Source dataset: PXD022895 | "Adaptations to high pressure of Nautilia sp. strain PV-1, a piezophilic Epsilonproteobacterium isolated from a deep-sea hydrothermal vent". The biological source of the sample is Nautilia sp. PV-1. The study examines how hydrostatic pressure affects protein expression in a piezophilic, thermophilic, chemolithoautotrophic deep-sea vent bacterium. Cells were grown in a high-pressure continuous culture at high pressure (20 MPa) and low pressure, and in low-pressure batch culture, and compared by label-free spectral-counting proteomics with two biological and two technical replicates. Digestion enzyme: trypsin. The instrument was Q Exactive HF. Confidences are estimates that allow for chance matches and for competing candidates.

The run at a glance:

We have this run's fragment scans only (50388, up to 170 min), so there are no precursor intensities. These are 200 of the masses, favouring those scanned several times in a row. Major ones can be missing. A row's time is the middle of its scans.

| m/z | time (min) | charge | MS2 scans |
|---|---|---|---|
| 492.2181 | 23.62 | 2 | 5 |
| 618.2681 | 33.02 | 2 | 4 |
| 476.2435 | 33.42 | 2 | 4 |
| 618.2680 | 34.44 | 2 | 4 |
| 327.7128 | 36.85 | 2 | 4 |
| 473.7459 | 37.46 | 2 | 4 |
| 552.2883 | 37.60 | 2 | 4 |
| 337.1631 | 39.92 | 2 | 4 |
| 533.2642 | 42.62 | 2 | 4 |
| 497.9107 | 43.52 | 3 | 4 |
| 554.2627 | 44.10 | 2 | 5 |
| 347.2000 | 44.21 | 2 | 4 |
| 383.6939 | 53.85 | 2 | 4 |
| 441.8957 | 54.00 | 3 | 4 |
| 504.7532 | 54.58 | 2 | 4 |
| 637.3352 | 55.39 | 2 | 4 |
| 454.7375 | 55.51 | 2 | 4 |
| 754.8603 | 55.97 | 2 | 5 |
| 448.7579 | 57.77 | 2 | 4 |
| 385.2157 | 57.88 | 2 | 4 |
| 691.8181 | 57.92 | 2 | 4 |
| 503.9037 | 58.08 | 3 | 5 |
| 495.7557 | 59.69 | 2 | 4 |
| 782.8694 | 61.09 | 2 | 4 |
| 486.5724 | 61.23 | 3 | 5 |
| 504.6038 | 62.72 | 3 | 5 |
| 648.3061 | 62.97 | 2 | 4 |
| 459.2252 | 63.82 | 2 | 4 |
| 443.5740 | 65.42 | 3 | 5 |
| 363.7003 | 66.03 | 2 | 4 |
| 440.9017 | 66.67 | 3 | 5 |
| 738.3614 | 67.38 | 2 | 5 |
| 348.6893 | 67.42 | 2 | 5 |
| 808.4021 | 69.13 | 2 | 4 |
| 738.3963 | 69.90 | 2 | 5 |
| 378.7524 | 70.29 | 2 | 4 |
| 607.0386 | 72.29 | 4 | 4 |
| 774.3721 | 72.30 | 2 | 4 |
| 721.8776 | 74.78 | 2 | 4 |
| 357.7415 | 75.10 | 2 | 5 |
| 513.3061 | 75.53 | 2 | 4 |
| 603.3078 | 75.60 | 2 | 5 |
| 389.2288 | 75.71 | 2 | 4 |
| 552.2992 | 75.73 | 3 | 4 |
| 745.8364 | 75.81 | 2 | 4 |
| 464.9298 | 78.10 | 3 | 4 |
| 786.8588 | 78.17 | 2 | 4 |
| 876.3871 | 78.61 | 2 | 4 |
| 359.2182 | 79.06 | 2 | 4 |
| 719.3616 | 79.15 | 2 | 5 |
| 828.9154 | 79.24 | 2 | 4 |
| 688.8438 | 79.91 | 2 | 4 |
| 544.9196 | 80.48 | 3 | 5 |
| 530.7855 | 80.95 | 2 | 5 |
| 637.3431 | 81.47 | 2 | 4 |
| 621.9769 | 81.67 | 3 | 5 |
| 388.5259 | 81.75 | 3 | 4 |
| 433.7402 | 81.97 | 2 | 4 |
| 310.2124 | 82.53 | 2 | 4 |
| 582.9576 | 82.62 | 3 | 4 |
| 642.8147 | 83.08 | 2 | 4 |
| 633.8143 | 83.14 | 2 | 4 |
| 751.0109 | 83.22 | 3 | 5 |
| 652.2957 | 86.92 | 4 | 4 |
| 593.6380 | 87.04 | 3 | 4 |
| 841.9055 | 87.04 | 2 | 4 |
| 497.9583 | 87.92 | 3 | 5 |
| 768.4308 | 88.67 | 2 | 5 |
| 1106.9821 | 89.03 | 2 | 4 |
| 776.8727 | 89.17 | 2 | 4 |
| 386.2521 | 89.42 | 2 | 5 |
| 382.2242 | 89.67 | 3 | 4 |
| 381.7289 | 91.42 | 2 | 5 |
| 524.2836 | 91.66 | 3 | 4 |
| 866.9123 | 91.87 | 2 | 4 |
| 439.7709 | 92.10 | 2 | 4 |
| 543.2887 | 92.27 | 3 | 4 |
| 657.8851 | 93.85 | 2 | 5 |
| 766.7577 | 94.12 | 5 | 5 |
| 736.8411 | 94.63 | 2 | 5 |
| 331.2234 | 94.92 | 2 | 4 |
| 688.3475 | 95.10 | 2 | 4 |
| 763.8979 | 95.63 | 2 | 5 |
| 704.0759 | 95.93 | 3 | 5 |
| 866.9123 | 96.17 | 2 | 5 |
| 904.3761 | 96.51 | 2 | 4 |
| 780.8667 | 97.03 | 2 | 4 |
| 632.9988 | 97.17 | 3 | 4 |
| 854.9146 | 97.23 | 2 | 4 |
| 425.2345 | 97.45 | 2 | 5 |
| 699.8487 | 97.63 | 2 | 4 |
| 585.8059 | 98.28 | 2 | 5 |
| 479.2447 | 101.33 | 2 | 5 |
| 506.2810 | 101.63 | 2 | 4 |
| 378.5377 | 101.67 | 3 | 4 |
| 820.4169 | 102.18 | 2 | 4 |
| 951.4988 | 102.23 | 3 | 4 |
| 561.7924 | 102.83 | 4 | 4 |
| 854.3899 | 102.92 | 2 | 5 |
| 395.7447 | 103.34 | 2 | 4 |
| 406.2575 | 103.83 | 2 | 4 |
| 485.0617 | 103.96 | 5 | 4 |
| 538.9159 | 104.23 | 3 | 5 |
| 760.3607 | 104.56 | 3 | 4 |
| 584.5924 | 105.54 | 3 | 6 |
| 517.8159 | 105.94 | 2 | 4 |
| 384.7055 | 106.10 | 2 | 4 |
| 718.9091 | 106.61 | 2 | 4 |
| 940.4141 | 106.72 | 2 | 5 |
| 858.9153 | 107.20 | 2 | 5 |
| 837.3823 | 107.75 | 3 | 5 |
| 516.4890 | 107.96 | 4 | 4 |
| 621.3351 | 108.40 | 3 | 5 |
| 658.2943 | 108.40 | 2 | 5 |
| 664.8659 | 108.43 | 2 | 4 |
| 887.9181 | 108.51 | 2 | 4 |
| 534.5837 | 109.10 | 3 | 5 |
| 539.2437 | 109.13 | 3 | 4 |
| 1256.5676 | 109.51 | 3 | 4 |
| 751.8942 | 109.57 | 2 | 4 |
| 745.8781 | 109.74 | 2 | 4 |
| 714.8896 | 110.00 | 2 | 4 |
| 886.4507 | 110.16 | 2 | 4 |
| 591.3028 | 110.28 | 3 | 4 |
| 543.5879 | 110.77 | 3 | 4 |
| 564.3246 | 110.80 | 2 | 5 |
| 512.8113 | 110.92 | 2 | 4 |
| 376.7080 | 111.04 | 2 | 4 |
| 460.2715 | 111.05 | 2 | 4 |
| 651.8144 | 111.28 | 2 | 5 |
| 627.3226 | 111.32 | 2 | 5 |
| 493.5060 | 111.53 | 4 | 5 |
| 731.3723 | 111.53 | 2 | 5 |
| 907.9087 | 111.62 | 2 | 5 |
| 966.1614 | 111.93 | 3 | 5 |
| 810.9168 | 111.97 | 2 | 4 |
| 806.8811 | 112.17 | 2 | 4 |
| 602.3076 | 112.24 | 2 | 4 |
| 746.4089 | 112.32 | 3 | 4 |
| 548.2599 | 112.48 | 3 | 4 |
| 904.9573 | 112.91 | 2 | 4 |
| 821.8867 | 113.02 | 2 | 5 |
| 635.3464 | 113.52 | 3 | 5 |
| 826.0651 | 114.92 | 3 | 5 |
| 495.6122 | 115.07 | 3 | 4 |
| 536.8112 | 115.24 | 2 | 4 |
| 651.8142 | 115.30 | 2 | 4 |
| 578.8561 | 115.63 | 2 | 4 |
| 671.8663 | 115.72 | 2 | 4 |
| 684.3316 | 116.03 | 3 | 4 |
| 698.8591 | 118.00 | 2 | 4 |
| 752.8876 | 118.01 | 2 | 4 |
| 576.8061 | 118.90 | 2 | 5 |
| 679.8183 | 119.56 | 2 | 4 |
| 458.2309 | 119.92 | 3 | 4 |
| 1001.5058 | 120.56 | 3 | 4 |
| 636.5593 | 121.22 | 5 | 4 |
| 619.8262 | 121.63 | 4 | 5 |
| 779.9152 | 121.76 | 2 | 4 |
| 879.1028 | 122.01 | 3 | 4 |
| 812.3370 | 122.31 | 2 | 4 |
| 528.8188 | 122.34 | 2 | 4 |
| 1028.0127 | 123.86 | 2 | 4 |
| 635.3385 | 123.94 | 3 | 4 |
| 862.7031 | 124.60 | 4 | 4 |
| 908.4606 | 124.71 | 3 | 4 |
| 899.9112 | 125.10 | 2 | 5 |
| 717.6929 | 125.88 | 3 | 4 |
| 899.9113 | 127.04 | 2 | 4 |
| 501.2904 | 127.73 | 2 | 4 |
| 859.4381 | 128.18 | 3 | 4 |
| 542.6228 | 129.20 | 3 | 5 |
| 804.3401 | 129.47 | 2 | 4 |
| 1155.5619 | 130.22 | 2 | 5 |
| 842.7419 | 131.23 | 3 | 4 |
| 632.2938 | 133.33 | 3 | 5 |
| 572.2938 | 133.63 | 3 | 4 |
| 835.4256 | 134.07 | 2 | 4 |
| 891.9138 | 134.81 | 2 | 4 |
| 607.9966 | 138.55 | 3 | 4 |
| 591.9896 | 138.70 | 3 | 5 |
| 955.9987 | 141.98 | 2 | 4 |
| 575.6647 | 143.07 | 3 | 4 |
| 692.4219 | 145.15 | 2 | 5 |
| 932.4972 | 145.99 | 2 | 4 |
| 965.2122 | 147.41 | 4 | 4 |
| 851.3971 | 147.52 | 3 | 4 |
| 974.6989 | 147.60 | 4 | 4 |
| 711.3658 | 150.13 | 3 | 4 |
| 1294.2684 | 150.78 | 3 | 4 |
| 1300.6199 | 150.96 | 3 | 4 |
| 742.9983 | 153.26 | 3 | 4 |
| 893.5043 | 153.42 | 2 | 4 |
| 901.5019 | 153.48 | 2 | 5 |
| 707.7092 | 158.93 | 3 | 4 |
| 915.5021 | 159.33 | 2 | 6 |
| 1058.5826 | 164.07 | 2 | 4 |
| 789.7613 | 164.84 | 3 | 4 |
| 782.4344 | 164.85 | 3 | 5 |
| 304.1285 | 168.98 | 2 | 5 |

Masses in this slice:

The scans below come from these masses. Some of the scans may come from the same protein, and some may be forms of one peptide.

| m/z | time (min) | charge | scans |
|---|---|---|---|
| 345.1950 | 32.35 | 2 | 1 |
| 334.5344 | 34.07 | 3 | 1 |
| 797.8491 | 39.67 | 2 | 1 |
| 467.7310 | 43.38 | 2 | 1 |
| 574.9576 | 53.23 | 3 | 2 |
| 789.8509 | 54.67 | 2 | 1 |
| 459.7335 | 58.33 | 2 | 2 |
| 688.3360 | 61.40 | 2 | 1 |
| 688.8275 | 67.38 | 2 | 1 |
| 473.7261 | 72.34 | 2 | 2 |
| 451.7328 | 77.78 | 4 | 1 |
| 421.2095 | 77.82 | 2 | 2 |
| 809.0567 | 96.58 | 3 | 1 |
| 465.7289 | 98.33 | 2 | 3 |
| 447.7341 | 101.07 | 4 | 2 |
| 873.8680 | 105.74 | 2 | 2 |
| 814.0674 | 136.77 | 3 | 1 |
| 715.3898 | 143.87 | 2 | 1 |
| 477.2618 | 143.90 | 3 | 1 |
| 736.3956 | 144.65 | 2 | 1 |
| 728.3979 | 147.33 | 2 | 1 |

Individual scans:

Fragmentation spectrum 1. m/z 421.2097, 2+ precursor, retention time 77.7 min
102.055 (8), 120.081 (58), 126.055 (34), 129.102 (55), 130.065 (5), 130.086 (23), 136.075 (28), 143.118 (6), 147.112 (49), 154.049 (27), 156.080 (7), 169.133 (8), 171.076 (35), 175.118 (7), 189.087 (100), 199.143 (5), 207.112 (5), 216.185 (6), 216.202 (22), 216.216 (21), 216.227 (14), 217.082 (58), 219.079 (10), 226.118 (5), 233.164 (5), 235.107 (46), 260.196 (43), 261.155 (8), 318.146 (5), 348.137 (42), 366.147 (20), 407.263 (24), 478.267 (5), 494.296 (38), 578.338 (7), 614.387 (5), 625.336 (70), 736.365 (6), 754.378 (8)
Marked peaks: 102.055: immonium E | 120.081: immonium F | 129.102: y1-H2O | 130.086: y1-NH3 | 147.112: y1 | 189.087: a2 | 207.112: int(SF-CO) | 217.082: b2 | 219.079: int(MS) | 235.107: int(SF) | 260.196: y2 | 348.137: int(MSF-H2O) | 366.147: int(MSF) | 407.263: y3 | 494.296: y4 | 625.336: y5 | 736.365: y6-H2O | 754.378: y6
Candidates:
- SEMSFLK (0.99)

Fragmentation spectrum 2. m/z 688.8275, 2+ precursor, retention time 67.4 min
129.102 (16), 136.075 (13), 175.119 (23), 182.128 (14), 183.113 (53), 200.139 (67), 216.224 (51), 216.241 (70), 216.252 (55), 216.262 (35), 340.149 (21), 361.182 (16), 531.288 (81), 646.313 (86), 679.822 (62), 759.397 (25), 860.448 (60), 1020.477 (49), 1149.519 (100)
Marked peaks: 175.119: y1 | 200.139: a2 | 340.149: b3-NH3 | 361.182: y3 | 531.288: y5 | 646.313: y6 | 679.822: p-H2O²⁺ | 759.397: y7 | 860.448: y8 | 1020.477: y9 | 1149.519: y10
Candidates:
- QVEC[+57.0215]TIN[+0.9840]GLGER (0.99)

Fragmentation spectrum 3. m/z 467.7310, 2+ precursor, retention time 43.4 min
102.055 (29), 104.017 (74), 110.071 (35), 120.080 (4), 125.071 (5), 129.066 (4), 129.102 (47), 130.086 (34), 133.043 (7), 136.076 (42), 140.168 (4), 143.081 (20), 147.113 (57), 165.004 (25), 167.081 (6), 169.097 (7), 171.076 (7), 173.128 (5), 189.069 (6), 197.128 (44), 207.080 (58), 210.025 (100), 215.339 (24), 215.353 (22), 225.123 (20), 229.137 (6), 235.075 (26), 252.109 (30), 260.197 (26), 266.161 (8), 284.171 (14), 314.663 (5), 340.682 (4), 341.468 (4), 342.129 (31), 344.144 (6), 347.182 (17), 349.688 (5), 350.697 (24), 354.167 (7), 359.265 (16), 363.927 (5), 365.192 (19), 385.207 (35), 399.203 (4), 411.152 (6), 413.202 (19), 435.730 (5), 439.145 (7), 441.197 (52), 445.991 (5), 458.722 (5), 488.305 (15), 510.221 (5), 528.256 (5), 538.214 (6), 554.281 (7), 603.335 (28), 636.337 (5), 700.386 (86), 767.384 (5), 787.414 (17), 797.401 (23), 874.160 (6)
Marked peaks: 102.055: immonium E | 129.102: y1-H2O | 130.086: y1-NH3 | 147.113: y1 | 171.076: b2-CH4SO | 207.080: a2 | 235.075: b2 | 260.197: y2 | 342.129: int(PDE) | 344.144: int(DEV) | 350.697: y6²⁺ | 359.265: y3 | 385.207: y7-H2O²⁺ | 435.730: p-CH4SO²⁺ | 441.197: int(PDEV) | 458.722: p-H2O²⁺ | 488.305: y4 | 554.281: int(PDEVI) | 603.335: y5 | 700.386: y6 | 787.414: y7
Candidates:
- M[+15.9949]SPDEVIK (0.99)

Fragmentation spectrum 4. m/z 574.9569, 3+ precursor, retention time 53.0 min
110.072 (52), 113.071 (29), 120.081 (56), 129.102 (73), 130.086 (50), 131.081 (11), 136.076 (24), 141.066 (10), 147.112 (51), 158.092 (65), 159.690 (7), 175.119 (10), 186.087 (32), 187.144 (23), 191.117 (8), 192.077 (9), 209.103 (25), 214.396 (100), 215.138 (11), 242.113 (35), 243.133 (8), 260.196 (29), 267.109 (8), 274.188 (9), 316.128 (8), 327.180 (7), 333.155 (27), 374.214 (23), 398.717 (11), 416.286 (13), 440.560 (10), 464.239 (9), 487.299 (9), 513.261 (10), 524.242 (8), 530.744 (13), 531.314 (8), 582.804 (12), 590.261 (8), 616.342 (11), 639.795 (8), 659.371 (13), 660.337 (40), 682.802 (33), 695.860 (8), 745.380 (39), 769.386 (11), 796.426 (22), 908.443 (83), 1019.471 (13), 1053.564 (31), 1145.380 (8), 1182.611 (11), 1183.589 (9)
Marked peaks: 110.072: immonium H | 120.081: immonium F | 129.102: y1-H2O | 130.086: y1-NH3 | 147.112: y1 | 158.092: a2 | 186.087: b2 | 209.103: int(AH) | 260.196: y2 | 267.109: int(HE) | 316.128: b3-NH3 | 333.155: b3 | 398.717: y7²⁺ | 416.286: y4 | 464.239: y13³⁺ | 513.261: y14³⁺ | 531.314: y5 | 582.804: y11-H2O²⁺ | 659.371: y6 | 660.337: y12²⁺ | 682.802: b13²⁺ | 695.860: y13²⁺ | 769.386: y14²⁺ | 796.426: y7 | 1053.564: y10 | 1182.611: y11
Candidates:
- NAFAHESGIHQDGVLK (0.99)

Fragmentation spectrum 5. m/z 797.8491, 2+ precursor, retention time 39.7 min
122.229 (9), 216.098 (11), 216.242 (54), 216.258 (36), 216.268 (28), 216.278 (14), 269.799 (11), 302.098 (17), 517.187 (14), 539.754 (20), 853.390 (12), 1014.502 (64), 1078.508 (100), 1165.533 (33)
Marked peaks: 216.098: int(QS) | 302.098: b3 | 517.187: b5 | 539.754: y10²⁺ | 853.390: y7 | 1014.502: y10-CH4SO | 1078.508: y10 | 1165.533: y11
Candidates:
- DGEQSPGASM[+15.9949]TIEEK (0.90)

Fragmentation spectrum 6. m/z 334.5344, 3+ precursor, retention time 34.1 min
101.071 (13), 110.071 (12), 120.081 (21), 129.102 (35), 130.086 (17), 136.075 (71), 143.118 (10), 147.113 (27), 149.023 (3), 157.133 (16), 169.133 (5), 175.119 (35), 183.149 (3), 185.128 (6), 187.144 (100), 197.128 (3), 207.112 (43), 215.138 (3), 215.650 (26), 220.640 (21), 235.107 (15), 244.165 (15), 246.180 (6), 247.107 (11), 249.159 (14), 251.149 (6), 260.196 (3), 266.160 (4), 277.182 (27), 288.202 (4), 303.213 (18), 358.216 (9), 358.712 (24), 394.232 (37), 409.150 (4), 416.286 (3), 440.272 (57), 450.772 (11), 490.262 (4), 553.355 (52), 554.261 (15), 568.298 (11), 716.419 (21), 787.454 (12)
Marked peaks: 110.071: immonium H | 136.075: immonium Y | 157.133: int(LA-CO) | 175.119: y1 | 185.128: int(LA) | 187.144: a2 | 197.128: b2-H2O | 207.112: int(AY-CO) | 215.138: b2 | 220.640: y3²⁺ | 235.107: int(AY) | 251.149: int(IH) | 266.160: int(HK) | 277.182: y4²⁺ | 303.213: y2 | 358.712: y5²⁺ | 394.232: y6²⁺ | 440.272: y3 | 450.772: y7²⁺ | 553.355: y4 | 716.419: y5 | 787.454: y6
Candidates:
- TLAYIHKR (0.99)

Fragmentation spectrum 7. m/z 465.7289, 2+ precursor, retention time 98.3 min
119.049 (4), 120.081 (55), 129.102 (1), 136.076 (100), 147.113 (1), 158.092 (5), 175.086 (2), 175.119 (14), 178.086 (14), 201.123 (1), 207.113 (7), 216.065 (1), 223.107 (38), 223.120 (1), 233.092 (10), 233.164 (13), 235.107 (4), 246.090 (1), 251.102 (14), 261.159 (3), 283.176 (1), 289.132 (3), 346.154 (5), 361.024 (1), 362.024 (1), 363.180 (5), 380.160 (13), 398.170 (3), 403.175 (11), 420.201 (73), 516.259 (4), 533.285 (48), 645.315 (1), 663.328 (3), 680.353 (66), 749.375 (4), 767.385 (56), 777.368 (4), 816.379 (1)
Marked peaks: 120.081: immonium F | 136.076: immonium Y | 158.092: y1-NH3 | 175.119: y1 | 207.113: int(SF-CO) | 223.107: a2 | 233.092: b2-H2O | 233.164: int(FL-CO) | 235.107: int(SF) | 246.090: int(GGM) | 251.102: b2 | 261.159: int(FL) | 289.132: y2-NH3 | 346.154: y3-NH3 | 363.180: y3 | 380.160: b3-H2O | 398.170: b3 | 403.175: y4-NH3 | 420.201: y4 | 516.259: y5-NH3 | 533.285: y5 | 663.328: y6-NH3 | 680.353: y6 | 749.375: y7-H2O | 767.385: y7
Candidates:
- YSFLGGMR (0.99)

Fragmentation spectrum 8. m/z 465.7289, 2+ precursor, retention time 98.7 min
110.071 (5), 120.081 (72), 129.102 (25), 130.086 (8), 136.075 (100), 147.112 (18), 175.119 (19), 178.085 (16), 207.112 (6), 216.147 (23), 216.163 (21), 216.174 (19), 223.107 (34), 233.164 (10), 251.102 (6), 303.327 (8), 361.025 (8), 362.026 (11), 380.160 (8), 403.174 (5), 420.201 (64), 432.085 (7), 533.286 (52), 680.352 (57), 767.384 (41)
Same precursor as scan 7 and at about the same time. Shared peaks include scan 7's b2, y1, y4, y5, y6 and y7.
Marked peaks: 120.081: immonium F | 136.075: immonium Y | 175.119: y1 | 223.107: a2 | 251.102: b2 | 380.160: b3-H2O | 403.174: y4-NH3 | 420.201: y4 | 533.286: y5 | 680.352: y6 | 767.384: y7
Candidates:
- YSFLGGMR (0.99)

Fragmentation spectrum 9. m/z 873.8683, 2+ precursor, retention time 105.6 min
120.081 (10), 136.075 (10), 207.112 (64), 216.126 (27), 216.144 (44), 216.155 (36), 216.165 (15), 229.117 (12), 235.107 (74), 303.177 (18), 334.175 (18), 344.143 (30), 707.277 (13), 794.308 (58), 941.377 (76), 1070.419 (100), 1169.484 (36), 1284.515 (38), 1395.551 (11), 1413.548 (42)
Marked peaks: 120.081: immonium F | 207.112: a2 | 229.117: int(VE) | 235.107: b2 | 303.177: y3 | 334.175: b3 | 344.143: int(VED) | 707.277: y6 | 794.308: y7 | 941.377: y8 | 1070.419: y9 | 1169.484: y10 | 1284.515: y11 | 1395.551: y12-H2O | 1413.548: y12
Candidates:
- SFVEDVEFSC[+57.0215]EDAGR (0.99)

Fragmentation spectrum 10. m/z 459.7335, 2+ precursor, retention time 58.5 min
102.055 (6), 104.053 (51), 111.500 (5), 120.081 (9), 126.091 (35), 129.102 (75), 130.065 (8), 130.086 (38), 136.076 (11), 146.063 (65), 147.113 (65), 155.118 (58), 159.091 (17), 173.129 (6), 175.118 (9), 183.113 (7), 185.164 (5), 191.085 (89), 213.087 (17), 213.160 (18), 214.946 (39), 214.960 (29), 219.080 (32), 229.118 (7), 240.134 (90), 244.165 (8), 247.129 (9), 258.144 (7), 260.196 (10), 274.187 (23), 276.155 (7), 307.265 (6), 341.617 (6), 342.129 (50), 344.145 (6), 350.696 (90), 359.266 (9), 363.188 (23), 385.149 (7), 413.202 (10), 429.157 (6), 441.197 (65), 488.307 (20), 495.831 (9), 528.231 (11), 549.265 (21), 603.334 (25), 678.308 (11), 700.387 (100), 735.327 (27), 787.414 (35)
Compared with scan 3, the neutral mass is about 16.00 Da lighter. Recurring here: that scan's y1, y2, y3, y4, y5, y6, y6²⁺ and y7. Moved by the same mass: scan 3's b2 to 219.080.
Marked peaks: 102.055: immonium E | 104.053: immonium M | 129.102: y1-H2O | 130.086: y1-NH3 | 147.113: y1 | 185.164: int(VI-CO) | 191.085: a2 | 213.087: int(PD) | 213.160: int(VI) | 219.080: b2 | 229.118: int(EV) | 260.196: y2 | 342.129: int(PDE) | 344.145: int(DEV) | 350.696: y6²⁺ | 359.266: y3 | 441.197: int(PDEV) | 488.307: y4 | 603.334: y5 | 700.387: y6 | 787.414: y7
Candidates:
- MSPDEVIK (0.99)

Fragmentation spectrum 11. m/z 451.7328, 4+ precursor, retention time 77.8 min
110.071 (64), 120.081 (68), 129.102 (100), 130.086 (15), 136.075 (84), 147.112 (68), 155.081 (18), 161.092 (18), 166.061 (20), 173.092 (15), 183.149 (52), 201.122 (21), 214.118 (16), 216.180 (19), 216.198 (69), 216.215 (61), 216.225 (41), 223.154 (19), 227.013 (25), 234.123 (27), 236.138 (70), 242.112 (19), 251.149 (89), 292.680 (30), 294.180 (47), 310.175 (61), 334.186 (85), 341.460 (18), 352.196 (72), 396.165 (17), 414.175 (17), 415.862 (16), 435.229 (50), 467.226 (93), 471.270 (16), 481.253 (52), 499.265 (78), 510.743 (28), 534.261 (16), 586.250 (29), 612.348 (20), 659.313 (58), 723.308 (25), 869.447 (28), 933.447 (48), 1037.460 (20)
Marked peaks: 110.071: immonium H | 120.081: immonium F | 129.102: y1-H2O | 130.086: y1-NH3 | 136.075: immonium Y | 147.112: y1 | 155.081: int(AT-H2O) | 173.092: int(AT) | 223.154: a2 | 251.149: b2 | 310.175: y2 | 334.186: b3-H2O | 352.196: b3 | 435.229: y7-CH4SO²⁺ | 467.226: y7²⁺ | 471.270: a4 | 481.253: b4-H2O | 499.265: b4 | 510.743: y8²⁺ | 586.250: y4 | 612.348: b5 | 659.313: y5-CH4SO | 723.308: y5 | 869.447: y7-CH4SO | 933.447: y7
Candidates:
- IHTFIATSPIHM[+15.9949]EYK (0.99)

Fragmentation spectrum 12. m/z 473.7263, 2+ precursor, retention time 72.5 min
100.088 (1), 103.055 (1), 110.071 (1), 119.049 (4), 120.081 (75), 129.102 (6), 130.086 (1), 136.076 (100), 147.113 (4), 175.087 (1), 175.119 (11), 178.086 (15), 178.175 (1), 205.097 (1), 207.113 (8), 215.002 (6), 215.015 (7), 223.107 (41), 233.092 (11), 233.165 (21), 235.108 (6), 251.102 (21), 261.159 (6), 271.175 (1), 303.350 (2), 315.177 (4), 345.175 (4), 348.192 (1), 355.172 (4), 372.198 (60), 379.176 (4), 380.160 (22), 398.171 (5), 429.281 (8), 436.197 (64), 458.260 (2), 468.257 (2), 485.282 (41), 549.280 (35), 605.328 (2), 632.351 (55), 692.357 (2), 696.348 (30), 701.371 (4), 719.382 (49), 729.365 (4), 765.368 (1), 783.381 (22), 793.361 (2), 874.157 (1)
Relative to scan 7, the neutral mass is about 15.99 Da heavier. The peaks in common include scan 7's b2, b3 and y1. Moved by the same mass: scan 7's y3 to 379.176, y4 to 436.197, y5 to 549.280, y6 to 696.348, y7 to 783.381.
Marked peaks: 120.081: immonium F | 136.076: immonium Y | 175.119: y1 | 207.113: int(SF-CO) | 223.107: a2 | 233.092: b2-H2O | 233.165: int(FL-CO) | 235.108: int(SF) | 251.102: b2 | 261.159: int(FL) | 315.177: y3-CH4SO | 348.192: int(SFL) | 372.198: y4-CH4SO | 379.176: y3 | 380.160: b3-H2O | 398.171: b3 | 436.197: y4 | 485.282: y5-CH4SO | 549.280: y5 | 632.351: y6-CH4SO | 696.348: y6 | 719.382: y7-CH4SO | 765.368: y7-H2O | 783.381: y7
Candidates:
- YSFLGGM[+15.9949]R (0.99)

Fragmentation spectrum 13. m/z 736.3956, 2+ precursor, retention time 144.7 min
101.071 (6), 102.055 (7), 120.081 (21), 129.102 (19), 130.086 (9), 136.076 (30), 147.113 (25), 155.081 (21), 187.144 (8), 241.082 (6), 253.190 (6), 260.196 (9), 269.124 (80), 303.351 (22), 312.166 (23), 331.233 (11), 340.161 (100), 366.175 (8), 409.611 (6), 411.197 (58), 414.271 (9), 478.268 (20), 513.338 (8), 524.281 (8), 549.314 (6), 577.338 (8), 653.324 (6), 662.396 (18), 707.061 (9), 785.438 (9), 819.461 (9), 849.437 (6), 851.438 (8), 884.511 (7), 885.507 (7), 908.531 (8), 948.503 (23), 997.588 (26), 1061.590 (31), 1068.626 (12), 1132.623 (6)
Marked peaks: 102.055: immonium E | 129.102: y1-H2O | 130.086: y1-NH3 | 147.113: y1 | 155.081: b2 | 260.196: y2 | 269.124: b3 | 312.166: a4 | 331.233: y3 | 340.161: b4 | 411.197: b5 | 414.271: y4-CH4SO | 478.268: y4 | 513.338: y5-CH4SO | 524.281: b6 | 577.338: y5 | 653.324: b7 | 819.461: y7 | 884.511: y8-CH4SO | 885.507: y8-CH4SO+i | 948.503: y8 | 997.588: y9-CH4SO | 1061.590: y9 | 1068.626: y10-CH4SO | 1132.623: y10
Candidates:
- [+26.0157]-AGNAALEEIVM[+15.9949]AIK (0.90)

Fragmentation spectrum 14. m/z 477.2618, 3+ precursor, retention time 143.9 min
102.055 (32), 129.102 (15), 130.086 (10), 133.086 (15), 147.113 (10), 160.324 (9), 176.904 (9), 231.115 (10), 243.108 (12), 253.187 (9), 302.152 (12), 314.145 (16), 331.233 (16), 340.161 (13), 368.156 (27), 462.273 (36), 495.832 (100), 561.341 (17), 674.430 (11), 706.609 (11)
Marked peaks: 102.055: immonium E | 129.102: y1-H2O | 130.086: y1-NH3 | 147.113: y1 | 243.108: b3 | 302.152: int(VMA) | 314.145: b4 | 331.233: y3 | 368.156: b5-NH3 | 462.273: y4 | 561.341: y5 | 674.430: y6
Candidates:
- AGNAALEEIVMAIK (0.99)

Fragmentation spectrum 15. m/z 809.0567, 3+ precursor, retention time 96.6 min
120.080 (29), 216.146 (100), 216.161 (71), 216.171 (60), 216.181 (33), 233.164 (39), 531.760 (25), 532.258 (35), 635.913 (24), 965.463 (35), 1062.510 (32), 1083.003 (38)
Marked peaks: 120.080: immonium F | 233.164: a2 | 531.760: y10²⁺ | 965.463: y9 | 1062.510: y10 | 1083.003: y20²⁺
Candidates:
- IFDTTLRDGEQSPGASMTIEEK (0.60)

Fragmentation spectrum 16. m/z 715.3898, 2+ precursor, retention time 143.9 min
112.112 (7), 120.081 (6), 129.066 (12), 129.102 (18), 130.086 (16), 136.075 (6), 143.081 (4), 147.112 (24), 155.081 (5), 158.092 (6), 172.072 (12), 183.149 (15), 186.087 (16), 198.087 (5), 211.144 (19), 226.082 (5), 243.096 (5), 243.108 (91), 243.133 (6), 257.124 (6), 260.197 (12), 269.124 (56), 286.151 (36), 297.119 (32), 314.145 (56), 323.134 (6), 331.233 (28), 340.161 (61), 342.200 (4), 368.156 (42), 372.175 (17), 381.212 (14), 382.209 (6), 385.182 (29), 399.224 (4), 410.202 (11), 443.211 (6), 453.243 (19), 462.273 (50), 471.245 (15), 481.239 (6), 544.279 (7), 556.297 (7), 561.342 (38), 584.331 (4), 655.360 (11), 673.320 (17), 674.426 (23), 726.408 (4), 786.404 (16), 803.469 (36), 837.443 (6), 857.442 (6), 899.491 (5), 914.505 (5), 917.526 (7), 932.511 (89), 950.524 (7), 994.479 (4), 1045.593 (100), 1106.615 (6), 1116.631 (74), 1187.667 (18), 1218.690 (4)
The same neutral mass as scan 14, in a different charge state and at about the same time. The peaks in common include that scan's b3, b4, y1, y3, y4, y5 and y6.
Marked peaks: 129.066: b2 | 129.102: y1-H2O | 130.086: y1-NH3 | 143.081: int(AA) | 147.112: y1 | 158.092: int(NA-CO) | 172.072: int(GN) | 186.087: int(NA) | 226.082: b3-NH3 | 243.108: b3 | 243.133: int(LE) | 257.124: int(NAA) | 260.197: y2 | 286.151: a4 | 297.119: b4-NH3 | 314.145: b4 | 331.233: y3 | 342.200: int(EIV) | 368.156: b5-NH3 | 372.175: int(LEE) | 385.182: b5 | 443.211: int(ALEE) | 462.273: y4 | 471.245: int(EEIV) | 481.239: b6-NH3 | 561.342: y5 | 674.426: y6 | 803.469: y7 | 914.505: y8-H2O | 932.511: y8 | 1045.593: y9 | 1116.631: y10 | 1187.667: y11
Candidates:
- AGNAALEEIVMAIK (0.99)

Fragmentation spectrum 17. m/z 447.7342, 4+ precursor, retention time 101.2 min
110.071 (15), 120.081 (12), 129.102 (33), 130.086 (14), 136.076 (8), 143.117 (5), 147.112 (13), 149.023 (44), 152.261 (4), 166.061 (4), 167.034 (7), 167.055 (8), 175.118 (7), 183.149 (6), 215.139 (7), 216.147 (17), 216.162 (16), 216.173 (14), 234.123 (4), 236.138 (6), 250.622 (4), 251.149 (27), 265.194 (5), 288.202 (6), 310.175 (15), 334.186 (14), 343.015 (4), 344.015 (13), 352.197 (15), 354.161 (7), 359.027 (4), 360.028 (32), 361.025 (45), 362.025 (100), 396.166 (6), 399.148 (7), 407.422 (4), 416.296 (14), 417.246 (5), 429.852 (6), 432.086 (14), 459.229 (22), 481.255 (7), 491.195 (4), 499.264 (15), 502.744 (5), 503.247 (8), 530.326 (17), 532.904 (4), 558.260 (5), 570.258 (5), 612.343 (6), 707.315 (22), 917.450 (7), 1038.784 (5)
Relative to scan 11, the neutral mass is about 15.99 Da lighter. Recurring here: that scan's b2, b3, b4, b5, y1 and y2. Moved by the same mass, divided by the ion's charge: that scan's y4 to 570.258, y5 to 707.315, y7 to 917.450, y7²⁺ to 459.229, y8²⁺ to 502.744.
Marked peaks: 110.071: immonium H | 120.081: immonium F | 129.102: y1-H2O | 130.086: y1-NH3 | 136.076: immonium Y | 147.112: y1 | 251.149: b2 | 310.175: y2 | 334.186: b3-H2O | 352.197: b3 | 354.161: y5²⁺ | 459.229: y7²⁺ | 481.255: b4-H2O | 499.264: b4 | 502.744: y8²⁺ | 570.258: y4 | 612.343: b5 | 707.315: y5 | 917.450: y7
Candidates:
- IHTFIATSPIHMEYK (0.99)

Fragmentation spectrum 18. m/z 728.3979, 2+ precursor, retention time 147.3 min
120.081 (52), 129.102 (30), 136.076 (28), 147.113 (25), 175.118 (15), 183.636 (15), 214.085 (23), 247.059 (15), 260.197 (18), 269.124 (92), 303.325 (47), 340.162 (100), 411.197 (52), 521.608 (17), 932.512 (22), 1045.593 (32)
Marked peaks: 129.102: y1-H2O | 147.113: y1 | 260.197: y2 | 269.124: b3 | 340.162: b4 | 411.197: b5 | 932.512: y8 | 1045.593: y9
Candidates:
- [+26.0157]-AGNAALEEIVMAIK (0.40)

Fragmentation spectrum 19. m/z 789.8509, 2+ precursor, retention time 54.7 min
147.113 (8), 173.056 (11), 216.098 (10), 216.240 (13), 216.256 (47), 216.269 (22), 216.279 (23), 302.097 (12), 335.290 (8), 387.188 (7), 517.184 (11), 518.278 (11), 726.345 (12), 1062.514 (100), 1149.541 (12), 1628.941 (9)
Against scan 5, this peptide measures about 16.00 Da lighter. The peaks in common include scan 5's b3 and b5. Shifted by that mass: that scan's y10 to 1062.514, y11 to 1149.541.
Marked peaks: 147.113: y1 | 173.056: b2 | 216.098: int(QS) | 302.097: b3 | 387.188: y3-H2O | 517.184: b5 | 518.278: y4 | 1062.514: y10 | 1149.541: y11
Candidates:
- DGEQSPGASMTIEEK (0.90)

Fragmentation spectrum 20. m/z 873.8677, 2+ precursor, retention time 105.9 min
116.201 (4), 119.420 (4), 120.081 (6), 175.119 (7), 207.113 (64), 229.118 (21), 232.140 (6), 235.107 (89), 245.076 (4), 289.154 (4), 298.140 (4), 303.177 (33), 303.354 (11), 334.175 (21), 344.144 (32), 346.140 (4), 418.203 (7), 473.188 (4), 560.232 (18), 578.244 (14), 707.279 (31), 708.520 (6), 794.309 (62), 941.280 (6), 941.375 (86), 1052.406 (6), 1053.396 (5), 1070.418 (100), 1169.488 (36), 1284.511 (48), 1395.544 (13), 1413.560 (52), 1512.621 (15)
Same precursor as scan 9 and at about the same time. Shared peaks include scan 9's y3, y6, y7, y8, y9, y10, y11 and y12.
Marked peaks: 120.081: immonium F | 175.119: y1 | 207.113: a2 | 229.118: int(VE) | 232.140: y2 | 235.107: b2 | 245.076: int(ED) | 303.177: y3 | 334.175: b3 | 344.144: int(VED) | 418.203: y4 | 473.188: int(EDVE) | 560.232: b5-H2O | 578.244: b5 | 707.279: y6 | 794.309: y7 | 941.375: y8 | 1052.406: y9-H2O | 1053.396: y9-NH3 | 1070.418: y9 | 1169.488: y10 | 1284.511: y11 | 1395.544: y12-H2O | 1413.560: y12 | 1512.621: y13
Candidates:
- SFVEDVEFSC[+57.0215]EDAGR (0.99)

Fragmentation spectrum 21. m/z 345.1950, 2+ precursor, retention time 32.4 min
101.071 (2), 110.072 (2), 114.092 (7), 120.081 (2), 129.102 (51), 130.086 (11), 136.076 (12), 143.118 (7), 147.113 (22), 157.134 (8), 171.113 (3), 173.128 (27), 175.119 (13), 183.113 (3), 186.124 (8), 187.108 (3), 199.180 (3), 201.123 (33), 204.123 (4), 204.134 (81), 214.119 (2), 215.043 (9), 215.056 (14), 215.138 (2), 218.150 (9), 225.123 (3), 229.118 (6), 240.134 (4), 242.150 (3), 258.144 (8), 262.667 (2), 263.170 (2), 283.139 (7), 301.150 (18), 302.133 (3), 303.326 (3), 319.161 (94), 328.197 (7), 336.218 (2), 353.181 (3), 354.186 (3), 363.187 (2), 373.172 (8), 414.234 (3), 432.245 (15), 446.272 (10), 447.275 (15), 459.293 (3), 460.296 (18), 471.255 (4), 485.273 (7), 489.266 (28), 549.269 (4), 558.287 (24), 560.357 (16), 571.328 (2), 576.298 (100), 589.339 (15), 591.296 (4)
Marked peaks: 129.102: y1-H2O | 130.086: y1-NH3 | 143.118: int(GI-CO) | 147.113: y1 | 171.113: int(GI) | 173.128: a2 | 183.113: b2-H2O | 186.124: y2-H2O | 187.108: y2-NH3 | 201.123: b2 | 204.134: y2 | 229.118: int(IN[+0.9840]) | 240.134: b3-H2O | 258.144: b3 | 301.150: y3-H2O | 302.133: y3-NH3 | 319.161: y3 | 373.172: int(SGIN[+0.9840]) | 414.234: y4-H2O | 432.245: y4 | 489.266: y5 | 558.287: y6-H2O | 576.298: y6
Candidates:
- ISGIN[+0.9840]GK (0.99)

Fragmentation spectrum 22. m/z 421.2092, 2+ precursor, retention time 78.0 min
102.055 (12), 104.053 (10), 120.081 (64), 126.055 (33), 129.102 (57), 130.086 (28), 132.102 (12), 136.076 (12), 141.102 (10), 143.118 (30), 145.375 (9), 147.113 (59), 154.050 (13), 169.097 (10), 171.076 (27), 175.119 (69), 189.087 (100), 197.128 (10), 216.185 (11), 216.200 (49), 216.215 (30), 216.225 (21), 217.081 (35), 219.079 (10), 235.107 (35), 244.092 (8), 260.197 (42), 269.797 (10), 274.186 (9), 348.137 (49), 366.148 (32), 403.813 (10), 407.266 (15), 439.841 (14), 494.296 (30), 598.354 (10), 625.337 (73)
The same precursor as scan 1 and at about the same time. Shared peaks include that scan's b2, y1, y2, y3, y4 and y5.
Marked peaks: 102.055: immonium E | 104.053: immonium M | 120.081: immonium F | 129.102: y1-H2O | 130.086: y1-NH3 | 147.113: y1 | 189.087: a2 | 217.081: b2 | 219.079: int(MS) | 235.107: int(SF) | 260.197: y2 | 348.137: int(MSF-H2O) | 366.148: int(MSF) | 407.266: y3 | 494.296: y4 | 625.337: y5
Candidates:
- SEMSFLK (0.98)

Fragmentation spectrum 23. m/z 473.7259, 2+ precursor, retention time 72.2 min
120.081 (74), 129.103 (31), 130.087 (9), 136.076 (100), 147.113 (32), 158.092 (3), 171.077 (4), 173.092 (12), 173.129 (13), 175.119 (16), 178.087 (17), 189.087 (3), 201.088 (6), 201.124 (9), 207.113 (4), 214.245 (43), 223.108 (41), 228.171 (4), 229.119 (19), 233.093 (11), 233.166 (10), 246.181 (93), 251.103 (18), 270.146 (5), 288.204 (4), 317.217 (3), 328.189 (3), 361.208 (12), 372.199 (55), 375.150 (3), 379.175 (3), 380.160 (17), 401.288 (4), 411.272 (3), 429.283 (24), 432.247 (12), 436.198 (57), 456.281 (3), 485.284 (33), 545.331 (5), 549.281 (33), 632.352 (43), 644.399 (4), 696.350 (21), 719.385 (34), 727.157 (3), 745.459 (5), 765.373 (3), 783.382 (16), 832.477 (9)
Same precursor as scan 12 and at about the same time. Shared peaks include scan 12's b2, y1, y3, y4, y5, y6 and y7.
Marked peaks: 120.081: immonium F | 136.076: immonium Y | 158.092: y1-NH3 | 175.119: y1 | 223.108: a2 | 233.093: b2-H2O | 251.103: b2 | 372.199: y4-CH4SO | 379.175: y3 | 380.160: b3-H2O | 436.198: y4 | 485.284: y5-CH4SO | 549.281: y5 | 632.352: y6-CH4SO | 696.350: y6 | 719.385: y7-CH4SO | 765.373: y7-H2O | 783.382: y7
Candidates:
- YSFLGGM[+15.9949]R (0.99)

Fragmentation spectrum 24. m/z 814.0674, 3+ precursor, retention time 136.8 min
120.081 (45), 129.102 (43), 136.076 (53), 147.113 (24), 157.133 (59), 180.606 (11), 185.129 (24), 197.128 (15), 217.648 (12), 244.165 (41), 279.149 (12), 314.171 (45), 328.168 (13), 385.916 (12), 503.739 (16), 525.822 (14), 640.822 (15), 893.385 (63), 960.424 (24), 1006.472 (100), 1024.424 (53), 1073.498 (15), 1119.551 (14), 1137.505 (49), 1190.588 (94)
Marked peaks: 129.102: y1-H2O | 136.076: immonium Y | 147.113: y1 | 157.133: int(IA-CO) | 185.129: int(IA) | 244.165: y2 | 503.739: b8²⁺ | 893.385: b7 | 960.424: y9-CH4SO | 1006.472: b8 | 1024.424: y9 | 1119.551: b9 | 1137.505: y10 | 1190.588: b10
Candidates:
- KEVYDED[+14.0157]IIAILNDTM[+15.9949]DSTPK (0.15)
- KEVYD[+14.0157]EDIIAILNDTM[+15.9949]DSTPK (0.15)
- KE[+14.0157]VYDEDIIAILNDTM[+15.9949]DSTPK (0.05)
- KEVYDE[+14.0157]DIIAILNDTM[+15.9949]DSTPK (0.05)
The doubt is over which residue is modified.

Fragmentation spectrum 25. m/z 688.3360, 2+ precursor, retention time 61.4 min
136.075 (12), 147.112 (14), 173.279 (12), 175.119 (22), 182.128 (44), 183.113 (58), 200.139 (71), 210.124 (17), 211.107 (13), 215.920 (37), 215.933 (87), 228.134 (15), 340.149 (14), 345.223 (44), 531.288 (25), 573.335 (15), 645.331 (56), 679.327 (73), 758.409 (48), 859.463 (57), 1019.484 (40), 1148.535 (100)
Against scan 2, the neutral mass is about 0.98 Da lighter. Shared peaks include that scan's y1 and y5. Shifted by that mass: scan 2's y6 to 645.331, y7 to 758.409, y8 to 859.463, y9 to 1019.484, y10 to 1148.535.
Marked peaks: 175.119: y1 | 200.139: a2 | 210.124: b2-H2O | 211.107: b2-NH3 | 228.134: b2 | 340.149: b3-NH3 | 531.288: y5 | 645.331: y6 | 679.327: p-H2O²⁺ | 758.409: y7 | 859.463: y8 | 1019.484: y9 | 1148.535: y10
Candidates:
- QVEC[+57.0215]TINGLGER (0.99)

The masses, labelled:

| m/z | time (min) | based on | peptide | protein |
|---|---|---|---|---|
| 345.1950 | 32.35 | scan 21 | ISGIN[+0.9840]GK | leuA |
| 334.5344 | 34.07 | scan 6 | TLAYIHKR | nuoH |
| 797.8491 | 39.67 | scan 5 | DGEQSPGASM[+15.9949]TIEEK | leuA |
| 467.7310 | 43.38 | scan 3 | M[+15.9949]SPDEVIK | leuA |
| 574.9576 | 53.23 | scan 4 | NAFAHESGIHQDGVLK | leuA |
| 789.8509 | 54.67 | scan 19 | DGEQSPGASMTIEEK | leuA |
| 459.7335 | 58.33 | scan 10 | MSPDEVIK | leuA |
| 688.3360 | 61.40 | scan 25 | QVEC[+57.0215]TINGLGER | leuA |
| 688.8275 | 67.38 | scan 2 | QVEC[+57.0215]TIN[+0.9840]GLGER | leuA |
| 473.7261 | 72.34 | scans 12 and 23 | YSFLGGM[+15.9949]R | nuoH |
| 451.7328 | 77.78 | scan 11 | IHTFIATSPIHM[+15.9949]EYK | leuA |
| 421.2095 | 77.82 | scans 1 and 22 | SEMSFLK | leuA |
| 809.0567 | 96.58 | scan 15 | IFDTTLRDGEQSPGASMTIEEK (uncertain) | leuA, if the peptide is right |
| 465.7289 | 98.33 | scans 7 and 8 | YSFLGGMR | nuoH |
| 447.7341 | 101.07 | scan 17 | IHTFIATSPIHMEYK | leuA |
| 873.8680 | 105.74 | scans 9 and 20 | SFVEDVEFSC[+57.0215]EDAGR | leuA |
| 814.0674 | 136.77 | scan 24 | KEVYDED[+14.0157]IIAILNDTM[+15.9949]DSTPK (only a guess) | leuA, if the peptide is right |
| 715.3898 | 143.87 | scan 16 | AGNAALEEIVMAIK | leuA |
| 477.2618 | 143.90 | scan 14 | AGNAALEEIVMAIK | leuA |
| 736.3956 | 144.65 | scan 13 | [+26.0157]-AGNAALEEIVM[+15.9949]AIK | leuA |
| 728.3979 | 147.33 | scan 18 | [+26.0157]-AGNAALEEIVMAIK (only a guess) | leuA, if the peptide is right |

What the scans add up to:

- Scans 1, 2, 3, 4, 5, 9, 10, 11, 13, 14, 16, 17, 19, 20, 21, 22 and 25: 9 peptides of 2-isopropylmalate synthase (leuA, B9L7G8, Nautilia profundicola). These scans cover residues 13-27, 95-109, 112-119, 130-151, 221-246, 289-304 and 437-443 of its 516 residues. Scans 15, 18 and 24 may belong here too.
- Scans 6, 7, 8, 12 and 23: 2 peptides of NADH-quinone oxidoreductase subunit H (nuoH, B9L624, Nautilia profundicola). These scans cover residues 33-40 and 139-146 of its 323 residues.